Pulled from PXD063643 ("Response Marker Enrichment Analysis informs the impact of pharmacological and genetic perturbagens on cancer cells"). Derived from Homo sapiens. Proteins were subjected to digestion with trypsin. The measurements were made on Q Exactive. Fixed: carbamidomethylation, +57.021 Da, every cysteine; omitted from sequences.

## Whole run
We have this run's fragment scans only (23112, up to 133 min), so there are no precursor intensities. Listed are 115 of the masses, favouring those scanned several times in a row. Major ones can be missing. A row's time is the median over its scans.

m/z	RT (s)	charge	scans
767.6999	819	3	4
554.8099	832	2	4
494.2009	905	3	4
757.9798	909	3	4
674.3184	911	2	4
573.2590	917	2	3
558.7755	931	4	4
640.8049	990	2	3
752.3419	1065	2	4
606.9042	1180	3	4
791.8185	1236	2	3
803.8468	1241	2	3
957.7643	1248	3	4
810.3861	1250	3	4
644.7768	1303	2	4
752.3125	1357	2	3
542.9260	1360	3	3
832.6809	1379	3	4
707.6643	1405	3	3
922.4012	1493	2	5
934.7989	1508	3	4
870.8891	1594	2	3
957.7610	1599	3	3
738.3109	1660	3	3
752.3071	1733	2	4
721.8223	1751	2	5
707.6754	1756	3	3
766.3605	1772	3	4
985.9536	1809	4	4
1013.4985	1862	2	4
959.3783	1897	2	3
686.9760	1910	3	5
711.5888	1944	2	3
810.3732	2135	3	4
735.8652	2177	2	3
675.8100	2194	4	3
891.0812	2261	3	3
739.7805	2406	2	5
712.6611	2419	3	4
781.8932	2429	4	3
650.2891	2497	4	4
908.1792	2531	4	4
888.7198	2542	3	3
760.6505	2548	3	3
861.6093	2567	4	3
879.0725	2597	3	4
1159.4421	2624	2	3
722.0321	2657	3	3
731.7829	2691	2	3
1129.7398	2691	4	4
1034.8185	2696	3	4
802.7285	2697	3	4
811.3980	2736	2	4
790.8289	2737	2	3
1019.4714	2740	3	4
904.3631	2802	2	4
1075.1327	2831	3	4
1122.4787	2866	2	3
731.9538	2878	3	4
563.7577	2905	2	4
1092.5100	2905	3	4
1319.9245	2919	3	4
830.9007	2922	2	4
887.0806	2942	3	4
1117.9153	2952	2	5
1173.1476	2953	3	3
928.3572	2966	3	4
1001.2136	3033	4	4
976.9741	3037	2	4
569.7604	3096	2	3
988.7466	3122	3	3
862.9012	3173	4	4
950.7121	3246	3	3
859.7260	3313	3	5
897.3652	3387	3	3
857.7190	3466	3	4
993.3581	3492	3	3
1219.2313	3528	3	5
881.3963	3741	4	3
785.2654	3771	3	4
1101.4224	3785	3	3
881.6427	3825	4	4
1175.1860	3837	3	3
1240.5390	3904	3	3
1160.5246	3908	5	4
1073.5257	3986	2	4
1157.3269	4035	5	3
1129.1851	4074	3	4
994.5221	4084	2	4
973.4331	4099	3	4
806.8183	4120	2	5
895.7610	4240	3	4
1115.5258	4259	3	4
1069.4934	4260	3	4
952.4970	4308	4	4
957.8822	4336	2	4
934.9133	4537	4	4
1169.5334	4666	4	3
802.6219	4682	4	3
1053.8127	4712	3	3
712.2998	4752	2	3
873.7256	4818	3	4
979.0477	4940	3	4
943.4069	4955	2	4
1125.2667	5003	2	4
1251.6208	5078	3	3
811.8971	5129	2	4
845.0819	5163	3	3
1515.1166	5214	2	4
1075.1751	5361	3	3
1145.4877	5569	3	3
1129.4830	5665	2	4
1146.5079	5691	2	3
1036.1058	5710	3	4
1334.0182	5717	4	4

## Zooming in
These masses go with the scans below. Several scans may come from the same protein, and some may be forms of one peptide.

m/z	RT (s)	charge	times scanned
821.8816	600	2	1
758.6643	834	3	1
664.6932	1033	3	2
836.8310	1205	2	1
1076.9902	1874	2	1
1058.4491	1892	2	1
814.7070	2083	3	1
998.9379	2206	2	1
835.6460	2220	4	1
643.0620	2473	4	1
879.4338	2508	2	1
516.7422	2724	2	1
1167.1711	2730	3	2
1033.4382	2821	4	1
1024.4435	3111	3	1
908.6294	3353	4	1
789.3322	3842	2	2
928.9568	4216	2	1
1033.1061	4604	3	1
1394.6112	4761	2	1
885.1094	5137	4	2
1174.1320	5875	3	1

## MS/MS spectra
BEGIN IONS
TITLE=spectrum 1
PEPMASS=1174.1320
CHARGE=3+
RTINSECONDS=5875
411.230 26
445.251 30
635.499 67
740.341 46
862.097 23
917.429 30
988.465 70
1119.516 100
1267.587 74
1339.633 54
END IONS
Interpretation: (pyro)-QQFHS(ph)KPVDS(ph)DSDDDPLEAFMAEVEDQAAR
Conf.: outside chance
Alternatives: (pyro)-QQFHS(ph)KPVDSDS(ph)DDDPLEAFMAEVEDQAAR (outside chance); (pyro)-QQFHSKPVDS(ph)DS(ph)DDDPLEAFMAEVEDQAAR (outside chance)
These differ only in where the modification sits.
Protein: ATP-dependent RNA helicase DDX42 (DDX42, Q86XP3), if the peptide is right
Peaks accounted for (first sequence): 445.251 y(4), 917.429 y(8), 988.465 y(9), 1119.516 y(10)

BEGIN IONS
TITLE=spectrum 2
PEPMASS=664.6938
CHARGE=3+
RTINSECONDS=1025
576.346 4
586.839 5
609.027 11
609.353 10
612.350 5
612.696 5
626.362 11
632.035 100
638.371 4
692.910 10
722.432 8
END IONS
Interpretation: S(ph)VGQRPVPGVGRPKPQPR
Conf.: uncertain
Protein: Unconventional myosin-If (MYO1F, O00160), if the peptide is right
Peaks accounted for: 586.839 b(12)-H3PO4^2, 609.027 y(17)^3, 632.035 precursor-H3PO4^3, 692.910 y(13)^2, 722.432 y(6)

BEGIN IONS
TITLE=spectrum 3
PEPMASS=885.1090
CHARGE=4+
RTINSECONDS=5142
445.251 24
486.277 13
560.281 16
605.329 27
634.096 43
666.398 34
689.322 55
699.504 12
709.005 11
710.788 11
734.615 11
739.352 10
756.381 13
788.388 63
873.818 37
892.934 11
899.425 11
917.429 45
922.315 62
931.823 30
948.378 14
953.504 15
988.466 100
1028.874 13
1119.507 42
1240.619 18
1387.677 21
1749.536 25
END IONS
Interpretation: QQFHSKPVDS(ph)DS(ph)DDDPLEAFMAEVEDQAAR
Conf.: favoured
Protein: ATP-dependent RNA helicase DDX42 (DDX42, Q86XP3), if the peptide is right
Peaks accounted for: 445.251 y(4), 560.281 y(5), 689.322 y(6), 739.352 b(6)-NH3, 756.381 b(6), 788.388 y(7), 899.425 y(8)-H2O, 917.429 y(8), 922.315 b(15)-H2O^2, 988.466 y(9), 1119.507 y(10)

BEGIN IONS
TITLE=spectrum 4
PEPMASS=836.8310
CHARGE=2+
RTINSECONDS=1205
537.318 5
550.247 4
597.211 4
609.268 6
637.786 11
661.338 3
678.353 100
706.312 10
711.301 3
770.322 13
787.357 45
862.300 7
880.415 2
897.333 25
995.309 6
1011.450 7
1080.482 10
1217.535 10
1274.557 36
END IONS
Interpretation: YHGHS(ph)MSDPGVSYR
Conf.: probable
Protein: Pyruvate dehydrogenase E1 component subunit alpha, somatic form, mitochondrial (PDHA1, P08559) (or a close relative)
Peaks accounted for: 609.268 y(11)-H3PO4^2, 637.786 y(12)-H3PO4^2, 661.338 y(6)-NH3, 678.353 y(6), 706.312 y(13)-H3PO4^2, 880.415 y(8), 897.333 b(8)-H3PO4, 995.309 b(8), 1011.450 y(9), 1080.482 y(10)-H3PO4, 1217.535 y(11)-H3PO4, 1274.557 y(12)-H3PO4

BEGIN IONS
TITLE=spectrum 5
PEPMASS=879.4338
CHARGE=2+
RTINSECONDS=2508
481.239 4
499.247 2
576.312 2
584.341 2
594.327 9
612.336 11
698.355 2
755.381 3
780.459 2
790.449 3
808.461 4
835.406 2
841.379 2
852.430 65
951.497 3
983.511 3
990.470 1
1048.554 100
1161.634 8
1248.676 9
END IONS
Interpretation: IS(ph)QTSLPVPGPGSGPQR
Conf.: uncertain
Alternatives: ISQT(ph)SLPVPGPGSGPQR (outside chance); ISQTS(ph)LPVPGPGSGPQR (outside chance)
These differ only in where the modification sits.
Protein: Isoform 2 of Ribosomal protein S6 kinase alpha-1 (RPS6KA1, Q15418-2)
Peaks accounted for (first sequence): 499.247 b(5)-H3PO4, 612.336 b(6)-H3PO4, 698.355 y(7), 755.381 y(8), 808.461 b(8)-H3PO4, 835.406 y(9)-NH3, 852.430 y(9), 951.497 y(10), 1048.554 y(11), 1161.634 y(12), 1248.676 y(13)

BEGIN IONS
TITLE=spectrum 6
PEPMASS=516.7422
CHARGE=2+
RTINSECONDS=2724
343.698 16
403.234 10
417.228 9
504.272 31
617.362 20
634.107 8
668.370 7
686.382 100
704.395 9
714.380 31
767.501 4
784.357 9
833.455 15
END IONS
Interpretation: TFS(ph)LTEVR
Conf.: secure
Protein: Chromosome-associated kinesin KIF4A (KIF4A, O95239)
Peaks accounted for: 343.698 y(6)-H3PO4^2, 403.234 y(3), 417.228 y(7)-H3PO4^2, 504.272 y(4), 617.362 y(5), 686.382 y(6)-H3PO4, 784.357 y(6), 833.455 y(7)-H3PO4

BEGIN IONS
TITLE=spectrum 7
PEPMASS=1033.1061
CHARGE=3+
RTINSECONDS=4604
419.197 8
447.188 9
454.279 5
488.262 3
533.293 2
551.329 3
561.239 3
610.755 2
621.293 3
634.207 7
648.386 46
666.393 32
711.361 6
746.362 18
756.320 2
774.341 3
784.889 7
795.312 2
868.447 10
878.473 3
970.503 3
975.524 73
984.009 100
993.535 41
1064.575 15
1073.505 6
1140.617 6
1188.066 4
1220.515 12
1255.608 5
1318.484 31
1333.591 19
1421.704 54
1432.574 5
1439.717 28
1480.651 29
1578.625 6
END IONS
Interpretation: KTS(ph)FDQDSDVDIFPSDFPTEPPS(ph)LPR
Conf.: outside chance
Alternatives: KTSFDQDS(ph)DVDIFPSDFPTEPPS(ph)LPR (outside chance); KT(ph)SFDQDSDVDIFPSDFPTEPPS(ph)LPR (outside chance)
These differ only in where the modification sits.
Protein: DNA topoisomerase 2-beta (TOP2B, Q02880)
Peaks accounted for (first sequence): 447.188 internal-FPSD, 454.279 y(4)-H3PO4, 488.262 y(9)-H3PO4^2, 551.329 y(5)-H3PO4, 610.755 b(11)-H3PO4^2, 648.386 y(6)-H3PO4, 711.361 y(13)-H3PO4^2, 746.362 y(6), 784.889 y(14)-H3PO4^2, 878.473 y(8)-H3PO4, 975.524 y(9)-H3PO4, 1073.505 y(9), 1220.515 b(11)-H3PO4, 1318.484 b(11), 1333.591 b(12)-H3PO4, 1421.704 y(13)-H3PO4, 1480.651 b(13)-H3PO4, 1578.625 b(13)

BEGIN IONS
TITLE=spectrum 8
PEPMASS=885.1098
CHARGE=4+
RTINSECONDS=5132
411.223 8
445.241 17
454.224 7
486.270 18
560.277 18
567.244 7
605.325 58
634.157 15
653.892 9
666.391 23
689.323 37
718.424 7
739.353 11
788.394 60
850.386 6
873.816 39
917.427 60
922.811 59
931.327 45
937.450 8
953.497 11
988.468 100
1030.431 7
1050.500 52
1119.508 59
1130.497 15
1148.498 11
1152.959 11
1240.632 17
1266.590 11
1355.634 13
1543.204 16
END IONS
Interpretation: QQFHSKPVDS(ph)DS(ph)DDDPLEAFMAEVEDQAAR
Conf.: favoured
Alternatives: QQFHS(ph)KPVDS(ph)DSDDDPLEAFMAEVEDQAAR (outside chance); QQFHS(ph)KPVDSDS(ph)DDDPLEAFMAEVEDQAAR (outside chance)
These differ only in where the modification sits.
Protein: ATP-dependent RNA helicase DDX42 (DDX42, Q86XP3)
Peaks accounted for (first sequence): 411.223 internal-PLEA, 560.277 y(5), 689.323 y(6), 739.353 b(6)-NH3, 788.394 y(7), 873.816 b(14)^2, 917.427 y(8), 922.811 b(15)-NH3^2, 931.327 b(15)^2, 988.468 y(9), 1050.500 b(9)-NH3, 1119.508 y(10), 1266.590 y(11)

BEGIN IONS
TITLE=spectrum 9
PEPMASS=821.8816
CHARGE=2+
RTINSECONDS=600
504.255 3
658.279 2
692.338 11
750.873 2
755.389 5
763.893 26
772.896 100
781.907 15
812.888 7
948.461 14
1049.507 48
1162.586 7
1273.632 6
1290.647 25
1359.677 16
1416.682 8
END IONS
Interpretation: KGS(ph)QITQQSTNQSR
Conf.: secure
Protein: Cyclin-dependent kinase 9 (CDK9, P50750)
Peaks accounted for: 504.255 y(4), 692.338 y(6), 772.896 precursor-H3PO4^2, 812.888 precursor-H2O^2, 948.461 y(8), 1049.507 y(9), 1162.586 y(10), 1273.632 y(11)-NH3, 1290.647 y(11), 1359.677 y(12)-H3PO4, 1416.682 y(13)-H3PO4

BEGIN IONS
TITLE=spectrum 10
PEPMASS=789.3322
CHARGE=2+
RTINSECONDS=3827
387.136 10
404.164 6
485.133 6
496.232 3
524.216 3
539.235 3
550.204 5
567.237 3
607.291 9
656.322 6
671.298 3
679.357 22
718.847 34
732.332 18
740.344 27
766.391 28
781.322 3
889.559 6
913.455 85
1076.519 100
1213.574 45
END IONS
Interpretation: unknown

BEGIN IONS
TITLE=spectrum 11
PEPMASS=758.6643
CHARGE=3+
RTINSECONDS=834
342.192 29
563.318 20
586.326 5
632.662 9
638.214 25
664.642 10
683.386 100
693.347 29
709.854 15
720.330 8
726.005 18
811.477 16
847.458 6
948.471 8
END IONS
Interpretation: S(ph)PSDAGKS(ph)SGDEGKKPPSGIGR
Conf.: outside chance
Alternatives: S(ph)PSDAGKSS(ph)GDEGKKPPSGIGR (outside chance); S(ph)PS(ph)DAGKSSGDEGKKPPSGIGR (outside chance)
These differ only in where the modification sits.
Protein: Neuron navigator 3 (NAV3, Q8IVL0), if the peptide is right
Peaks accounted for (first sequence): 342.192 y(7)^2, 563.318 y(11)^2, 586.326 y(6), 683.386 y(7), 726.005 precursor-H3PO4^3, 811.477 y(8)

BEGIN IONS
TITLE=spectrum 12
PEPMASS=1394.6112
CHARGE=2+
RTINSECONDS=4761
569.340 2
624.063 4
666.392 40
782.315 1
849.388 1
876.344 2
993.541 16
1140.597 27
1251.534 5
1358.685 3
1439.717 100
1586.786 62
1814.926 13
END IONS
Interpretation: SFDQDS(ph)DVDIFPSDFPTEPPSLPR
Conf.: uncertain
Alternatives: S(ph)FDQDSDVDIFPSDFPTEPPSLPR (uncertain)
These differ only in where the modification sits.
Protein: DNA topoisomerase 2-beta (TOP2B, Q02880)
Peaks accounted for (first sequence): 569.340 y(5), 666.392 y(6), 876.344 b(8)-H3PO4, 993.541 y(9), 1140.597 y(10), 1251.534 b(11)-H3PO4, 1439.717 y(13), 1586.786 y(14)

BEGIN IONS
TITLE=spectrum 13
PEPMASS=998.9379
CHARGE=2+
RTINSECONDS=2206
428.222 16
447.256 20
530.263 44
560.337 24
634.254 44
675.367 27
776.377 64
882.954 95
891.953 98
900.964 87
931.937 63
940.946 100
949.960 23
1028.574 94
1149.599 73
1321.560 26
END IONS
Interpretation: YPSS(ph)ISSS(ph)PQKDLTQAK
Conf.: uncertain
Alternatives: YPSSISS(ph)S(ph)PQKDLTQAK (outside chance); YPSSIS(ph)SS(ph)PQKDLTQAK (outside chance); YPS(ph)SISSS(ph)PQKDLTQAK (outside chance)
These differ only in where the modification sits.
Protein: Ubiquitin-associated protein 2-like (UBAP2L, Q14157), if the peptide is right
Peaks accounted for (first sequence): 447.256 y(4), 530.263 b(5)-H3PO4, 560.337 y(5), 675.367 y(6), 776.377 y(14)-H3PO4^2, 949.960 precursor-H3PO4^2, 1028.574 y(9)

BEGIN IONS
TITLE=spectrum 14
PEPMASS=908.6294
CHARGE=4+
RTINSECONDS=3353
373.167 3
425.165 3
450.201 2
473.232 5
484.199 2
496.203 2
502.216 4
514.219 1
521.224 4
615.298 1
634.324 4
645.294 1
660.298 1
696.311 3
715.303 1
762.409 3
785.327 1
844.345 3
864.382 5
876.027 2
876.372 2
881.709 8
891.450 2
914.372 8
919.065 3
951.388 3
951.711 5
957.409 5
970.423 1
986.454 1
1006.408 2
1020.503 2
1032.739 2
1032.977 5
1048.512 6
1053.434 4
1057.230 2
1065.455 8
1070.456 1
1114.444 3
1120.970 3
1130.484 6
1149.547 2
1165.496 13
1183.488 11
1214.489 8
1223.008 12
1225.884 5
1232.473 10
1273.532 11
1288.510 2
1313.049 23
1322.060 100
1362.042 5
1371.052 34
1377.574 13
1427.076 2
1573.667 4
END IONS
Interpretation: EFITGDVEPTDAESEWHS(ph)ENEEEEKLAGDMK
Conf.: probable
Protein: Nucleosome assembly protein 1-like 4 (NAP1L4, Q99733)
Peaks accounted for: 450.201 y(4), 514.219 internal-PTDAE, 634.324 y(6), 645.294 b(6)-H2O, 762.409 y(7), 864.382 y(15)-H3PO4^2, 876.372 y(30)^4, 891.450 y(8), 914.372 y(23)^3, 957.409 y(16)-H3PO4^2, 1006.408 y(16)^2, 1020.503 y(9), 1065.455 y(18)-H3PO4^2, 1114.444 y(18)^2, 1149.547 y(10), 1165.496 y(20)-H3PO4^2, 1214.489 y(20)^2, 1223.008 y(21)-H3PO4^2, 1273.532 y(22)-H3PO4^2, 1371.052 y(23)^2

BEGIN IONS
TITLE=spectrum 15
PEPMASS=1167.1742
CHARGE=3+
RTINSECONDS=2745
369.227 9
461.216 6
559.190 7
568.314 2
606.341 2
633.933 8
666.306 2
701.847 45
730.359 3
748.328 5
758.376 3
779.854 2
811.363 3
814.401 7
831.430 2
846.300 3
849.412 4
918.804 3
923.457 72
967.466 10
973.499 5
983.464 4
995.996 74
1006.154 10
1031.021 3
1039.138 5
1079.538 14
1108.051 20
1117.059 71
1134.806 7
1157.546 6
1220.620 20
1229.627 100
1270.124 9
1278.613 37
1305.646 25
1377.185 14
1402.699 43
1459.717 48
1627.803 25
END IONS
Interpretation: GT(ph)EPS(ph)PGGTPQPSRPVS(ph)PAGPPEGVPEEAQPPR
Conf.: outside chance
Alternatives: GTEPS(ph)PGGT(ph)PQPSRPVS(ph)PAGPPEGVPEEAQPPR (outside chance); GT(ph)EPSPGGT(ph)PQPSRPVS(ph)PAGPPEGVPEEAQPPR (outside chance); GT(ph)EPS(ph)PGGTPQPS(ph)RPVSPAGPPEGVPEEAQPPR (outside chance)
These differ only in where the modification sits.
Protein: B-cell CLL/lymphoma 7 protein family member C (BCL7C, Q8WUZ0), if the peptide is right
Peaks accounted for (first sequence): 369.227 y(3), 568.314 y(5), 701.847 y(13)^2, 730.359 y(14)^2, 814.401 y(16)^2, 846.300 b(9)-H3PO4, 923.457 y(8), 1079.538 y(10), 1117.059 y(22)-H3PO4^2, 1157.546 y(22)-NH3^2, 1229.627 y(24)-H3PO4^2, 1270.124 y(24)-NH3^2, 1278.613 y(24)^2, 1305.646 y(12), 1402.699 y(13), 1459.717 y(14), 1627.803 y(16)

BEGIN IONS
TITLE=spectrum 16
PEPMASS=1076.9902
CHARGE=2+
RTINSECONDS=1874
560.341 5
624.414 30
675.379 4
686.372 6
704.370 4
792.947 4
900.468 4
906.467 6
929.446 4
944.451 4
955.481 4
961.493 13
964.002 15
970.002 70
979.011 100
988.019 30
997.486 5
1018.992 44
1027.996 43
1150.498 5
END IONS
Interpretation: RYPSSISS(ph)S(ph)PQKDLTQAK
Conf.: outside chance
Alternatives: RYPSSIS(ph)S(ph)SPQKDLTQAK (outside chance); RYPSSIS(ph)SS(ph)PQKDLTQAK (outside chance)
These differ only in where the modification sits.
Protein: Ubiquitin-associated protein 2-like (UBAP2L, Q14157), if the peptide is right
Peaks accounted for (first sequence): 560.341 y(5), 675.379 y(6), 686.372 b(6)-H2O, 704.370 b(6), 1027.996 precursor-H3PO4^2

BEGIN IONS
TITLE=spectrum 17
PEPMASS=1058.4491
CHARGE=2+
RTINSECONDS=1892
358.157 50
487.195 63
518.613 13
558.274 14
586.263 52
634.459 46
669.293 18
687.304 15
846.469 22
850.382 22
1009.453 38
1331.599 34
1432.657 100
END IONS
Interpretation: GHYEVTGS(ph)DDETGKLQGSGV
Conf.: favoured
Alternatives: GHYEVT(ph)GSDDETGKLQGSGV (outside chance)
These differ only in where the modification sits.
Protein: Neuroblast differentiation-associated protein AHNAK (AHNAK, Q09666)
Peaks accounted for (first sequence): 487.195 b(4), 586.263 b(5), 669.293 b(6)-H2O, 687.304 b(6), 846.469 y(9), 850.382 b(16)-H3PO4^2, 1009.453 precursor-H3PO4^2, 1331.599 y(14)-H3PO4, 1432.657 y(15)-H3PO4

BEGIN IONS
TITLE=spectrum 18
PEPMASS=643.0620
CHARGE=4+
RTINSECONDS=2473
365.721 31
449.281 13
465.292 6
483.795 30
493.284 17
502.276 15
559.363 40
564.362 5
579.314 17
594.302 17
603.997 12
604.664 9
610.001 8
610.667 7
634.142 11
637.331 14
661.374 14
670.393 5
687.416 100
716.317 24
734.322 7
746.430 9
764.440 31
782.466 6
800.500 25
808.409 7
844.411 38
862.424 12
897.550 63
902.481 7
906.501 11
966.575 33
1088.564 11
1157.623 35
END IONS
Interpretation: no reliable match

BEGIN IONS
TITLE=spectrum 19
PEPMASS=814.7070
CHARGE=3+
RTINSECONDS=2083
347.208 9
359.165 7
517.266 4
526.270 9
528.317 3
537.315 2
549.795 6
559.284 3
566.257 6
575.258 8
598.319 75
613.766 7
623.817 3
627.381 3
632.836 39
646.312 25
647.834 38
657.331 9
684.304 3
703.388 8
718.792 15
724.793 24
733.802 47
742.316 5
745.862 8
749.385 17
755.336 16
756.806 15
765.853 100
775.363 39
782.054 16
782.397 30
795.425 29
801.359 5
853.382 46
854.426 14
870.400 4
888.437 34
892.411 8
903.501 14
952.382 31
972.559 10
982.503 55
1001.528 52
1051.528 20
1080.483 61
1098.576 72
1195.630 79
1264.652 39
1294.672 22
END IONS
Interpretation: RSDS(ph)QQAVKS(ph)PPLLESPDATR
Conf.: probable
Alternatives: RS(ph)DSQQAVKS(ph)PPLLESPDATR (outside chance)
These differ only in where the modification sits.
Protein: Sorting nexin-17 (SNX17, Q15036)
Peaks accounted for (first sequence): 347.208 y(3), 359.165 b(3), 549.795 y(10)^2, 559.284 y(5), 575.258 b(10)-H3PO4^2, 598.319 y(11)^2, 632.836 y(12)-H3PO4^2, 646.312 y(6), 684.304 b(6)-H3PO4, 745.862 y(13)^2, 755.336 b(7)-H3PO4, 775.363 y(7), 782.054 precursor-H3PO4^3, 854.426 b(8)-H3PO4, 888.437 y(8), 952.382 b(8), 982.503 b(9)-H3PO4, 1001.528 y(9), 1080.483 b(9), 1098.576 y(10), 1195.630 y(11), 1264.652 y(12)-H3PO4

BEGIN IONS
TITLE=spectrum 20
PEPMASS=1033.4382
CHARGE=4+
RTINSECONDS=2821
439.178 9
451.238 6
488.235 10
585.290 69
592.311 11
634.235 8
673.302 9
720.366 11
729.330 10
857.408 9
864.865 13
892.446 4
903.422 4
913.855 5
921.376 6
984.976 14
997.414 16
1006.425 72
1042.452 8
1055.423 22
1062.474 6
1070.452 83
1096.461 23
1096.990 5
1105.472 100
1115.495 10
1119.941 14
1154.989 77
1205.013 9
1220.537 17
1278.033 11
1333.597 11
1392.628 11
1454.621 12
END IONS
Interpretation: FSPFLQTAEDNTQDEVAGAPADHHGPS(ph)DEEQGSPPEDK with an M+1 precursor
Conf.: uncertain
Alternatives: FSPFLQTAEDNTQDEVAGAPADHHGPSDEEQGS(ph)PPEDK with an M+1 precursor (outside chance)
These differ only in where the modification sits.
Protein: Ras-responsive element-binding protein 1 (RREB1, Q92766)
Peaks accounted for (first sequence): 439.178 internal-PPED, 488.235 y(4), 585.290 y(5), 592.311 b(5), 720.366 b(6), 729.330 y(7), 857.408 y(8), 892.446 b(8), 1105.472 y(22)-H3PO4^2, 1115.495 y(10), 1154.989 y(23)-H3PO4^2, 1333.597 b(12)-H2O

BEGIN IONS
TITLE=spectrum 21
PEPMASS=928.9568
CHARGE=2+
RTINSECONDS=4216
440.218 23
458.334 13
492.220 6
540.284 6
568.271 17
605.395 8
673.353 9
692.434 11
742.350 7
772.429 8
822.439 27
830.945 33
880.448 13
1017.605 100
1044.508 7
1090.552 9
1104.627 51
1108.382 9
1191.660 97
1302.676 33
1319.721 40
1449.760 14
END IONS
Interpretation: LGS(ph)AEQSSPDLSFLVVK
Conf.: probable
Protein: DNA-directed primase/polymerase protein (PRIMPOL, Q96LW4)
Peaks accounted for: 440.218 b(5)-H3PO4, 458.334 y(4), 568.271 b(6)-H3PO4, 605.395 y(5), 673.353 internal-PDLSFL, 692.434 y(6), 1017.605 y(9), 1104.627 y(10), 1191.660 y(11), 1319.721 y(12)

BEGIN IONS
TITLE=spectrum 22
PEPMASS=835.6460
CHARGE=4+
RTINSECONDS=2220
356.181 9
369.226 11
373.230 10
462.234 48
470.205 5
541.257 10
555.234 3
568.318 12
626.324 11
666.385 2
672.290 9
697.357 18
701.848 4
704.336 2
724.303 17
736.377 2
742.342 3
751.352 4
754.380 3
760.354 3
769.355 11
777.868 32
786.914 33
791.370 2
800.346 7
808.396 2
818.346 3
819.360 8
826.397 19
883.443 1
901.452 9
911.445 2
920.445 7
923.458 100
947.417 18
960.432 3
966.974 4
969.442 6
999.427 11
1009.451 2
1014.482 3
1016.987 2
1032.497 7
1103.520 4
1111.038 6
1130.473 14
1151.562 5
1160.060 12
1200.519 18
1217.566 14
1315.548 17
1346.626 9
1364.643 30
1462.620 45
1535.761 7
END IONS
Interpretation: GTEPSPGGTPQPSRPVS(ph)PAGPPEGVPEEAQPPR
Conf.: uncertain
Alternatives: GTEPSPGGTPQPS(ph)RPVSPAGPPEGVPEEAQPPR (outside chance); GTEPS(ph)PGGTPQPSRPVSPAGPPEGVPEEAQPPR (outside chance)
These differ only in where the modification sits.
Protein: B-cell CLL/lymphoma 7 protein family member C (BCL7C, Q8WUZ0), if the peptide is right
Peaks accounted for (first sequence): 369.226 y(3), 462.234 y(8)^2, 568.318 y(5), 697.357 y(6), 701.848 y(13)^2, 808.396 y(7)-H2O, 826.397 y(7), 920.445 b(20)-H3PO4^2, 923.458 y(8), 960.432 b(20)-H2O^2, 969.442 b(20)^2, 1009.451 b(11), 1160.060 b(25)-H3PO4^2

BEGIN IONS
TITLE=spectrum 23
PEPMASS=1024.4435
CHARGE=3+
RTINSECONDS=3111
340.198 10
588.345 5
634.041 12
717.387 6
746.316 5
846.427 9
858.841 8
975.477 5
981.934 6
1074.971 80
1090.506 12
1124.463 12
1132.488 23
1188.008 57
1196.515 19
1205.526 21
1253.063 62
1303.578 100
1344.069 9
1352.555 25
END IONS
Interpretation: GGGPVTLQDYRLPDS(ph)DDDEDEETAIQR
Conf.: probable
Protein: Isoform 3 of Abscission/NoCut checkpoint regulator (ZFYVE19, Q96K21-3)
Peaks accounted for: 588.345 y(5), 717.387 y(6), 846.427 y(7), 858.841 y(15)-H3PO4^2, 1074.971 y(18)-H3PO4^2, 1090.506 y(9), 1132.488 y(19)-H3PO4^2, 1196.515 y(20)-H3PO4^2, 1205.526 y(10), 1253.063 y(21)-H3PO4^2, 1303.578 y(22)-H3PO4^2, 1352.555 y(22)^2

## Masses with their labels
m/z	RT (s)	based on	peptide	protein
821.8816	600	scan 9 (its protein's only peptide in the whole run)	KGS(ph)QITQQSTNQSR	CDK9 (rests on one peptide)
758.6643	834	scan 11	S(ph)PSDAGKS(ph)SGDEGKKPPSGIGR (only a guess)	NAV3, if the peptide is right
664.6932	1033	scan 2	S(ph)VGQRPVPGVGRPKPQPR (uncertain)	MYO1F, if the peptide is right
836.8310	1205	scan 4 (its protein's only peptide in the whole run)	YHGHS(ph)MSDPGVSYR	PDHA1 (or a close relative) (rests on one peptide)
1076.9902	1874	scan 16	RYPSSISS(ph)S(ph)PQKDLTQAK (only a guess)	UBAP2L, if the peptide is right
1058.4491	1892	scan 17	GHYEVTGS(ph)DDETGKLQGSGV (site uncertain)	AHNAK
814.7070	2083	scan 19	RSDS(ph)QQAVKS(ph)PPLLESPDATR (site uncertain)	SNX17
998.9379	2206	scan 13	YPSS(ph)ISSS(ph)PQKDLTQAK (only a guess)	UBAP2L, if the peptide is right
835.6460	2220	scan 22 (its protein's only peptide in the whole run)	GTEPSPGGTPQPSRPVS(ph)PAGPPEGVPEEAQPPR (only a guess)	BCL7C, if the peptide is right (rests on one peptide)
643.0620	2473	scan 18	unknown	-
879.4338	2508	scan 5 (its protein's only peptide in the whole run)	IS(ph)QTSLPVPGPGSGPQR (site uncertain)	RPS6KA1 (rests on one peptide)
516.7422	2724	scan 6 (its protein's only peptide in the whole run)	TFS(ph)LTEVR	KIF4A (rests on one peptide)
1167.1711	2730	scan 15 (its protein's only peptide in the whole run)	GT(ph)EPS(ph)PGGTPQPSRPVS(ph)PAGPPEGVPEEAQPPR (only a guess)	BCL7C, if the peptide is right (rests on one peptide)
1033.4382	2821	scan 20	FSPFLQTAEDNTQDEVAGAPADHHGPS(ph)DEEQGSPPEDK with an M+1 precursor (site uncertain)	RREB1
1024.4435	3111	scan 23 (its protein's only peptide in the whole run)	GGGPVTLQDYRLPDS(ph)DDDEDEETAIQR	ZFYVE19 (rests on one peptide)
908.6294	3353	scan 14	EFITGDVEPTDAESEWHS(ph)ENEEEEKLAGDMK	NAP1L4
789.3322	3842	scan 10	unknown	-
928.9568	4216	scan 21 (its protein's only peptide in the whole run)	LGS(ph)AEQSSPDLSFLVVK	PRIMPOL (rests on one peptide)
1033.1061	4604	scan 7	KTS(ph)FDQDSDVDIFPSDFPTEPPS(ph)LPR (site uncertain)	TOP2B
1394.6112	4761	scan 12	SFDQDS(ph)DVDIFPSDFPTEPPSLPR (site uncertain)	TOP2B
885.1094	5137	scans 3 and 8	QQFHSKPVDS(ph)DS(ph)DDDPLEAFMAEVEDQAAR (uncertain)	DDX42, if the peptide is right
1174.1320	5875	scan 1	(pyro)-QQFHS(ph)KPVDS(ph)DSDDDPLEAFMAEVEDQAAR (only a guess)	DDX42, if the peptide is right

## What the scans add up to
- Scans 7 and 12: 2 peptides of DNA topoisomerase 2-beta (TOP2B, Q02880). These scans cover residues 1574-1599 of its 1626 residues.